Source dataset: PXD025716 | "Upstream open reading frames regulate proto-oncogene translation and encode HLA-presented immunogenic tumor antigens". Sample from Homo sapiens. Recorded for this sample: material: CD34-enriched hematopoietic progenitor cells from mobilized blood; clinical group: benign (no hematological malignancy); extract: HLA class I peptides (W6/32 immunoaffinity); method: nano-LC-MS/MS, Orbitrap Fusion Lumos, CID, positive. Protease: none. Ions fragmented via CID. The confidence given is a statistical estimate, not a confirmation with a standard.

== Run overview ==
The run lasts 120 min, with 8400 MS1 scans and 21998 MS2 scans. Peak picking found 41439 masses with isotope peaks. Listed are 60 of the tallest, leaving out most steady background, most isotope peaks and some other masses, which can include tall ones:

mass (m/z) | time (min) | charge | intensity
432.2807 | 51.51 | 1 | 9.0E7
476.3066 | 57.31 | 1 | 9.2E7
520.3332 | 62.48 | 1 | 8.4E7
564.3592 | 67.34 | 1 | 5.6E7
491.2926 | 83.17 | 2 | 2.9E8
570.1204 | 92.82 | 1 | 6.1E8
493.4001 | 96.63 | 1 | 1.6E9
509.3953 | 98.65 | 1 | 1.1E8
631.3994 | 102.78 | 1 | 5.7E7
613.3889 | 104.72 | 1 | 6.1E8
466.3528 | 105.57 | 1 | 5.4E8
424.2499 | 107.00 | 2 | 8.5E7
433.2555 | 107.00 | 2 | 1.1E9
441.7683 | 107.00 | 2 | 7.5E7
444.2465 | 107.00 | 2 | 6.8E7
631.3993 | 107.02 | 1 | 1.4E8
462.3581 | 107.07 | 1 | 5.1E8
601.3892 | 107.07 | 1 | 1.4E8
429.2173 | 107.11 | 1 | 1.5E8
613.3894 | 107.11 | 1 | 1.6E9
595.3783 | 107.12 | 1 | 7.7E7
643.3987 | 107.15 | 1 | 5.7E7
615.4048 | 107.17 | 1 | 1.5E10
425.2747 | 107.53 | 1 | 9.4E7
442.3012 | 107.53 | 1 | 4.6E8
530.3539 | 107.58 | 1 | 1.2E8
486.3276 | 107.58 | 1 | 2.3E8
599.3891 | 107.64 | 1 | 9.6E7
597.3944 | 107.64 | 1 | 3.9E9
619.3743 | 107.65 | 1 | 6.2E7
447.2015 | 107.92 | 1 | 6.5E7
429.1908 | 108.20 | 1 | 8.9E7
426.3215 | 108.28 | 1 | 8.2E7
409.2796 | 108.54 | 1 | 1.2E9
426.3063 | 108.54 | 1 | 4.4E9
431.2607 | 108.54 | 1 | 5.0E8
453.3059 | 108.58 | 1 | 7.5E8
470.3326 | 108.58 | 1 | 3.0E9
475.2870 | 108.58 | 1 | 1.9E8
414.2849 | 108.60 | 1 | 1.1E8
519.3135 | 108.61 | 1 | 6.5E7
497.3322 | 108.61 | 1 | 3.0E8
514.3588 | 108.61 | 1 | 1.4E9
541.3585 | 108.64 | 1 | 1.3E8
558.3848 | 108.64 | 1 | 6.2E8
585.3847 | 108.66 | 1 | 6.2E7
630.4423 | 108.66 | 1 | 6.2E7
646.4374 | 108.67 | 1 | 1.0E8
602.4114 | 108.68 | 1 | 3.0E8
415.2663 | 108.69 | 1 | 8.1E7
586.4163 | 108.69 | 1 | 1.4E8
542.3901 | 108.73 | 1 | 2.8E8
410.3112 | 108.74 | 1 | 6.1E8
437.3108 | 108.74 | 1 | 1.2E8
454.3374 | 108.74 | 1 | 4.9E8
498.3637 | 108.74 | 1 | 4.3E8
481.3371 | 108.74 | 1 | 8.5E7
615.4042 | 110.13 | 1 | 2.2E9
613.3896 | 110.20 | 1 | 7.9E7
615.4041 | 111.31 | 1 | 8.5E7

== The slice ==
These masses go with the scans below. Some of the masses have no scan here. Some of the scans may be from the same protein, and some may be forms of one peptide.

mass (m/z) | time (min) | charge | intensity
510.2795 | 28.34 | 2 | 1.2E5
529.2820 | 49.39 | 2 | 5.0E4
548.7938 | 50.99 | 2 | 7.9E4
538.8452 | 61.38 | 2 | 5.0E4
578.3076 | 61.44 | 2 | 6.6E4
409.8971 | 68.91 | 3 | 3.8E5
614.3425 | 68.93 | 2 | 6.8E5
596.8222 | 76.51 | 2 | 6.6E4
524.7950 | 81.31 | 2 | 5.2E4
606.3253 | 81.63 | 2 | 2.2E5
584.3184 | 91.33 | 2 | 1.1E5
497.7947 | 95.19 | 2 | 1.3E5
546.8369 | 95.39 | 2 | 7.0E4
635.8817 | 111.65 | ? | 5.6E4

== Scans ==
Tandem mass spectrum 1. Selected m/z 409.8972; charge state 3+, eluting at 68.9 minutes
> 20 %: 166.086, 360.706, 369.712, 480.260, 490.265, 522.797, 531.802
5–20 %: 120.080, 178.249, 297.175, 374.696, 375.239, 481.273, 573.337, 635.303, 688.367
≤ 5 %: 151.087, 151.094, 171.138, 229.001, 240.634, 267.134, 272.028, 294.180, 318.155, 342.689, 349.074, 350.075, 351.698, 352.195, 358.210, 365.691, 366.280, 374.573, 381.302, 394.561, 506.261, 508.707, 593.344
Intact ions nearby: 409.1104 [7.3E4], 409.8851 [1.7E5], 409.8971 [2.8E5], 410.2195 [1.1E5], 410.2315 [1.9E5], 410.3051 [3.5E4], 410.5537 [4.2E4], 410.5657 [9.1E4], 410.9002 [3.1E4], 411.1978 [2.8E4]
Possible sequences:
1) KVFDPKVFTF	99%
Annotation: 166.086 (y1) | 267.134 (y2) | 369.712 (y6²⁺) | 375.239 (b3) | 490.265 (b4) | 358.210 (b6²⁺) | 481.273 (b8²⁺) | 531.802 (b9²⁺) | 360.706 (y6-H2O²⁺) | 522.797 (b9-H2O²⁺) | 573.337 (int. PKVFT) | 120.080 (imm. F)
Apparently also in the isolation window: KTFEEIWKF, 3+, precursor 409.89. Ions: 294.180 (y2) | 480.260 (y3) | 506.261 (b4) | 593.344 (y4) | 635.303 (b5)

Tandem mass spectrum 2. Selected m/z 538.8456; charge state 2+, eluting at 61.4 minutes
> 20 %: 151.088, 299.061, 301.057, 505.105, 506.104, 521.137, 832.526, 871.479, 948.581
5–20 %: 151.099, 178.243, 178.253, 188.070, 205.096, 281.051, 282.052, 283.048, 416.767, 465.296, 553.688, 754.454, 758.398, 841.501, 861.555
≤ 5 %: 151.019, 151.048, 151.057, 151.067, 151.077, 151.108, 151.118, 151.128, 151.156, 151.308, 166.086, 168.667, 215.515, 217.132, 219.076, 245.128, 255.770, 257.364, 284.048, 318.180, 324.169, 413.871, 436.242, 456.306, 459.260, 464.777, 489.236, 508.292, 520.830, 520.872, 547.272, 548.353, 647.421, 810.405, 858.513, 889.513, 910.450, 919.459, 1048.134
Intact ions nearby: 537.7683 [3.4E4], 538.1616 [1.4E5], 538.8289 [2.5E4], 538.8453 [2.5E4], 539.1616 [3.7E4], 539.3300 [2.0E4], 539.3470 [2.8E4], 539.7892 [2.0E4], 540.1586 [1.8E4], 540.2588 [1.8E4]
Possible sequences:
1) KSTIVRLLF	90%
Annotation: 166.086 (y1) | 548.353 (y4) | 647.421 (y5) | 861.555 (y7) | 948.581 (y8) | 456.306 (b8²⁺)

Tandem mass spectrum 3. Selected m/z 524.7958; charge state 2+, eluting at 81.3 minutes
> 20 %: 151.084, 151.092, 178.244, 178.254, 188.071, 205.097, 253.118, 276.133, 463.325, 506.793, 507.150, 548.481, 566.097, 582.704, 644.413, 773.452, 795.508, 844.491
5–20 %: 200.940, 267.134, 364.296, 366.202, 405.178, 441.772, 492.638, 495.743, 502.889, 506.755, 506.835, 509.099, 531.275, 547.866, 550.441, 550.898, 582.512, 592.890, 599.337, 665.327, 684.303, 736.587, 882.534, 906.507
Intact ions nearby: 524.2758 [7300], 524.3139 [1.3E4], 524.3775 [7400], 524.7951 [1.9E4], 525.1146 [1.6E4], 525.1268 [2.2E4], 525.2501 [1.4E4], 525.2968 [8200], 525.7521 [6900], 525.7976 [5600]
Possible sequences:
1) AALKFLEAW	99%
Annotation: 205.097 (y1) | 276.133 (y2) | 405.178 (y3) | 665.327 (y5) | 906.507 (y7) | 644.413 (b6) | 773.452 (b7) | 844.491 (b8)

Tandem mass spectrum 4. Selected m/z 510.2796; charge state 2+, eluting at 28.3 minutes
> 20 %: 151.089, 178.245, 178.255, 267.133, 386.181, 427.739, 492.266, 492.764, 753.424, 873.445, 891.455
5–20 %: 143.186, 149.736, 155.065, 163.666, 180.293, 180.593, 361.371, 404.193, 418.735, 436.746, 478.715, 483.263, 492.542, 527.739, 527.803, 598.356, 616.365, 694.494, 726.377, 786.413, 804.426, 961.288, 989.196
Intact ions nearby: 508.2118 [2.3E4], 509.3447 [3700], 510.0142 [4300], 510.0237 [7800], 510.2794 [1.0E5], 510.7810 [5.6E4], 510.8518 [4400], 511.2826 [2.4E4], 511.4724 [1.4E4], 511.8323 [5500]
Possible sequences:
1) KSSTVLHTF	99%
Annotation: 267.133 (y2) | 404.193 (y3) | 804.426 (y7) | 891.455 (y8) | 616.365 (b6) | 753.424 (b7) | 427.739 (b8²⁺) | 386.181 (y3-H2O) | 786.413 (y7-H2O) | 873.445 (y8-H2O) | 598.356 (b6-H2O) | 418.735 (b8-H2O²⁺)

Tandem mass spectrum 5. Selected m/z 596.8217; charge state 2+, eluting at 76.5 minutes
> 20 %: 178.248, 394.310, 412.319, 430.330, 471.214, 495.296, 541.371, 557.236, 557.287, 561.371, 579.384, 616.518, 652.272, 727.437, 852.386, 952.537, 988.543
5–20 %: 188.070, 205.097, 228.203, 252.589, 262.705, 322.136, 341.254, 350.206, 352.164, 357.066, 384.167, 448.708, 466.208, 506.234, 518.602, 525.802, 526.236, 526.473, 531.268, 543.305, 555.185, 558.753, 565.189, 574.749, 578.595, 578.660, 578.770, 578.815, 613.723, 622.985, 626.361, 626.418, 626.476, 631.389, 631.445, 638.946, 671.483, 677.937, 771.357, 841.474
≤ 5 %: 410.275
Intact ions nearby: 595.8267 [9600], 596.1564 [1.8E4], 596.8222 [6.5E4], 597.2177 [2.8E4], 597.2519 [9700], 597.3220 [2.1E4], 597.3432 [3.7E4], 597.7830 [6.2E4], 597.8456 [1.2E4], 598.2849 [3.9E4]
Possible sequences:
1) KVLSIGEGGFW	99%
Annotation: 205.097 (y1) | 352.164 (y2) | 466.208 (y4) | 652.272 (y6) | 852.386 (y8) | 341.254 (b3) | 541.371 (b5) | 727.437 (b7) | 841.474 (b9) | 988.543 (b10) | 410.275 (b4-H2O)

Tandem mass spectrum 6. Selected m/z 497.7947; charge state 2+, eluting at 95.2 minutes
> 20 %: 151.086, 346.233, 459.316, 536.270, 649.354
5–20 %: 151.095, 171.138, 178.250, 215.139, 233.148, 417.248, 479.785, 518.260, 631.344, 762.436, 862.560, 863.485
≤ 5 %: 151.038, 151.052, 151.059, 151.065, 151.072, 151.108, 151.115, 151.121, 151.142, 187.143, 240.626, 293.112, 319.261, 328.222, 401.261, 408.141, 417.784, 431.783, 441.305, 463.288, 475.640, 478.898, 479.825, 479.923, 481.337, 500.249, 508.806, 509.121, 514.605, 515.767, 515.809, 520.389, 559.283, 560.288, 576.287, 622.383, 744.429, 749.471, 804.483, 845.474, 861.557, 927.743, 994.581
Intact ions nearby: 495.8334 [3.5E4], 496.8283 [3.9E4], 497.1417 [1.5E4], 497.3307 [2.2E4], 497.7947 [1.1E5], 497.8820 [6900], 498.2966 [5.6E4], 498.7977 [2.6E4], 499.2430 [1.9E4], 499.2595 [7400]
Possible sequences:
1) ATISYILTL	90%
2) FTSSLILTL	5%
The evidence is split between these peptides.
Annotation (first sequence): 233.148 (y2) | 346.233 (y3) | 459.316 (y4) | 622.383 (y5) | 536.270 (b5) | 649.354 (b6) | 762.436 (b7) | 863.485 (b8) | 215.139 (y2-H2O) | 328.222 (y3-H2O) | 441.305 (y4-H2O) | 804.483 (y7-H2O) | 518.260 (b5-H2O) | 631.344 (b6-H2O) | 744.429 (b7-H2O) | 845.474 (b8-H2O) | 994.581 (prec)

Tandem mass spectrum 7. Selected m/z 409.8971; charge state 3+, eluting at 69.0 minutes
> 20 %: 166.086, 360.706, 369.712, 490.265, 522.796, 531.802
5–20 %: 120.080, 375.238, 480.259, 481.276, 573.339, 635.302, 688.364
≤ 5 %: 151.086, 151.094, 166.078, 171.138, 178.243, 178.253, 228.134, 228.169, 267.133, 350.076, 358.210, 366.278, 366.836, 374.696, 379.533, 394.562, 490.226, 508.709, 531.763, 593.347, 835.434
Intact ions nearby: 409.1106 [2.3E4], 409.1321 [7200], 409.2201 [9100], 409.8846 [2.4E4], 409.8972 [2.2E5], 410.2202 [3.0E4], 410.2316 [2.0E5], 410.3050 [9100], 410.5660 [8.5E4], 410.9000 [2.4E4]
Same precursor as scan 1 and at about the same time. The peaks in common include that scan's b3, b4, b6²⁺, b8²⁺, b9²⁺, y1, y2 and y6²⁺.
Possible sequences:
1) KVFDPKVFTF	99%
Annotation: 166.086 (y1) | 267.133 (y2) | 369.712 (y6²⁺) | 228.169 (b2) | 375.238 (b3) | 490.265 (b4) | 358.210 (b6²⁺) | 481.276 (b8²⁺) | 531.802 (b9²⁺) | 360.706 (y6-H2O²⁺) | 835.434 (y7-H2O) | 522.796 (b9-H2O²⁺) | 573.339 (int. PKVFT) | 120.080 (imm. F)

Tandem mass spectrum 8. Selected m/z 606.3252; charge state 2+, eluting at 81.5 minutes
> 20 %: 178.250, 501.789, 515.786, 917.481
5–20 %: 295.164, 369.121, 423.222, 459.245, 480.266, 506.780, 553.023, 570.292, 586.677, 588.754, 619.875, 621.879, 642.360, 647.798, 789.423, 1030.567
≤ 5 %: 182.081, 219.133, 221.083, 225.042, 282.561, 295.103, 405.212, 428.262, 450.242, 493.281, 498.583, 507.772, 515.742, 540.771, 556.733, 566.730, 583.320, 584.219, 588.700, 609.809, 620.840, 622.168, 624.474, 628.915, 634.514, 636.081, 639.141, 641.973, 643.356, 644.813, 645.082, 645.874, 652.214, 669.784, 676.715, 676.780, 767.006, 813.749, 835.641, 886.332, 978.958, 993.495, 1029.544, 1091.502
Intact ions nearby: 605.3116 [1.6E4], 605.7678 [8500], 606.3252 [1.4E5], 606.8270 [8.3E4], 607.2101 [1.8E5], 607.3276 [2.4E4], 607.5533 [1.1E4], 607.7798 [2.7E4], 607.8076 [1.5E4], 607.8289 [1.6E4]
Possible sequences:
1) ASLRDVFQLY	99%
Annotation: 182.081 (y1) | 295.164 (y2) | 423.222 (y3) | 570.292 (y4) | 428.262 (b4) | 642.360 (b6) | 789.423 (b7) | 917.481 (b8) | 459.245 (b8²⁺) | 1030.567 (b9) | 515.786 (b9²⁺) | 405.212 (y3-H2O) | 450.242 (b8-H2O²⁺) | 506.780 (b9-H2O²⁺)

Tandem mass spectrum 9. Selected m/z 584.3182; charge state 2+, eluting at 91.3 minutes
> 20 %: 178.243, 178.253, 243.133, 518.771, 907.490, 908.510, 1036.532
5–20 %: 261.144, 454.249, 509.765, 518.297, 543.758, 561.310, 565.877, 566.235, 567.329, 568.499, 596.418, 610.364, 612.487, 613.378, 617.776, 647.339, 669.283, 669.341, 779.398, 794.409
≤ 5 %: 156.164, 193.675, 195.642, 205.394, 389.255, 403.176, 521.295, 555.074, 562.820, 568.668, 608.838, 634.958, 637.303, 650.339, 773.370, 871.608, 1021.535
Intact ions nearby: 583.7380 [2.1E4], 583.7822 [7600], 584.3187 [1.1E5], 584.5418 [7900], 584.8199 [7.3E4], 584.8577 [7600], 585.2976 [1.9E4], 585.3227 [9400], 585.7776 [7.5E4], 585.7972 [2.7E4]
Possible sequences:
1) KLFEEFLEL	99%
Annotation: 261.144 (y2) | 521.295 (y4) | 650.339 (y5) | 389.255 (b3) | 518.297 (b4) | 647.339 (b5) | 794.409 (b6) | 907.490 (b7) | 454.249 (b7²⁺) | 1036.532 (b8) | 518.771 (b8²⁺) | 243.133 (y2-H2O) | 509.765 (b8-H2O²⁺)

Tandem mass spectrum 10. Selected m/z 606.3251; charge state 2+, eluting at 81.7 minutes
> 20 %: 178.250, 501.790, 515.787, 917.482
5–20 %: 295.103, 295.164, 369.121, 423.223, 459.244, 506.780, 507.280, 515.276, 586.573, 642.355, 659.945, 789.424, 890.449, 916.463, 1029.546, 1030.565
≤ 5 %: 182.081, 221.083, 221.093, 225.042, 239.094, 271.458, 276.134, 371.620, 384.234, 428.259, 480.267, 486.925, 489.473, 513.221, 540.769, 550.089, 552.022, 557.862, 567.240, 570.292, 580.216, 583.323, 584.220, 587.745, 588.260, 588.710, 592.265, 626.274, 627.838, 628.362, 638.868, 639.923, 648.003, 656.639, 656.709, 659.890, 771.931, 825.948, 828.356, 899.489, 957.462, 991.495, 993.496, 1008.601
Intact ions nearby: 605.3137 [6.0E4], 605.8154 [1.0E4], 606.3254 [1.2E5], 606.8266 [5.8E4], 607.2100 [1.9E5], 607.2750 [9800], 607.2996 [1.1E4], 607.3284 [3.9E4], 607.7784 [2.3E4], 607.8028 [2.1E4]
The same precursor as scan 8 and at about the same time. The peaks in common include that scan's b8, b8²⁺, b9, b9²⁺, y1, y2, y3 and y4.
Possible sequences:
1) ASLRDVFQLY	99%
Annotation: 182.081 (y1) | 295.164 (y2) | 423.223 (y3) | 570.292 (y4) | 428.259 (b4) | 642.355 (b6) | 789.424 (b7) | 917.482 (b8) | 459.244 (b8²⁺) | 1030.565 (b9) | 515.787 (b9²⁺) | 506.780 (b9-H2O²⁺) | 276.134 (int. FQ) | 507.280 (b9-H2O²⁺ isotope)

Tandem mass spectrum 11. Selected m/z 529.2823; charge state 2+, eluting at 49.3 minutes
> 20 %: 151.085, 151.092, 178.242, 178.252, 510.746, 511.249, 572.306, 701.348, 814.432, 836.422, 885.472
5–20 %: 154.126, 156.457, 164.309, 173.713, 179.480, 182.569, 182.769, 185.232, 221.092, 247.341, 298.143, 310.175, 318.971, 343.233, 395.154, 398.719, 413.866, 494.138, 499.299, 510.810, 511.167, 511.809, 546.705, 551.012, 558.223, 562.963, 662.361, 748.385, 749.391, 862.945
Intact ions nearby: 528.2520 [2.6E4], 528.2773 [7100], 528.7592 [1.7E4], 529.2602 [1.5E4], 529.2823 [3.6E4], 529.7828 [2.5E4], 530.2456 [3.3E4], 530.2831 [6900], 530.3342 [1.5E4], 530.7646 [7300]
Possible sequences:
1) ATALEYVYK	98%
Annotation: 310.175 (y2) | 572.306 (y4) | 701.348 (y5) | 814.432 (y6) | 885.472 (y7) | 748.385 (b7) | 398.719 (y6-H2O²⁺)

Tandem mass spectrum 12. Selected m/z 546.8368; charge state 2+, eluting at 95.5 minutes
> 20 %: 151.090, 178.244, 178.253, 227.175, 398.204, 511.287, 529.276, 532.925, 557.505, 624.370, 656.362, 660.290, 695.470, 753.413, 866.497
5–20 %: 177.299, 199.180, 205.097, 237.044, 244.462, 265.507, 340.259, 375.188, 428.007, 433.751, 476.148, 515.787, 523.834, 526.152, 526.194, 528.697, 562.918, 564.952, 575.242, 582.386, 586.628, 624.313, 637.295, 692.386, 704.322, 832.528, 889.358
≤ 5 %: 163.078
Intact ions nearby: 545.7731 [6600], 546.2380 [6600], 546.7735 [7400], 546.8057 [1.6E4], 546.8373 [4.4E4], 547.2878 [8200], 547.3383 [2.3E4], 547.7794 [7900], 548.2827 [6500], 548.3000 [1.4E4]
Possible sequences:
1) LLLEILHEI	99%
Annotation: 398.204 (y3) | 511.287 (y4) | 624.370 (y5) | 753.413 (y6) | 866.497 (y7) | 433.751 (y7²⁺) | 227.175 (b2) | 340.259 (b3) | 582.386 (b5) | 695.470 (b6) | 832.528 (b7) | 199.180 (a2)

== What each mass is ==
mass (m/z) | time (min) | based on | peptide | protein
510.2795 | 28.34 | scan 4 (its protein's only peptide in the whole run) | KSSTVLHTF | KDM3A (rests on one peptide)
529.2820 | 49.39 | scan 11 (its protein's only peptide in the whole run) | ATALEYVYK | BLOC1S1 (rests on one peptide)
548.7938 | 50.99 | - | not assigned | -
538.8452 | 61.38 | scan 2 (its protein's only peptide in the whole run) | KSTIVRLLF | ABCB7 (rests on one peptide)
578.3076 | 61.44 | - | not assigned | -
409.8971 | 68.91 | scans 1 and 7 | KVFDPKVFTF | CRYBG1
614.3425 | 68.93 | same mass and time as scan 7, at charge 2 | KVFDPKVFTF | CRYBG1
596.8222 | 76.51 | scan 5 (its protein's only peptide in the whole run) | KVLSIGEGGFW | SHANK3 (or a close relative) (rests on one peptide)
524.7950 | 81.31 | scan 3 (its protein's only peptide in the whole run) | AALKFLEAW | PEAK3 (rests on one peptide)
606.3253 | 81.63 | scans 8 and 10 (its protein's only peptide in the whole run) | ASLRDVFQLY | NPRL2 (rests on one peptide)
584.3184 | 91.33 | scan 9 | KLFEEFLEL | DAXX
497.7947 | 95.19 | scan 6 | ATISYILTL | VPS51
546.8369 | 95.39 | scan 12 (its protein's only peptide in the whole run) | LLLEILHEI | ERO1A (rests on one peptide)
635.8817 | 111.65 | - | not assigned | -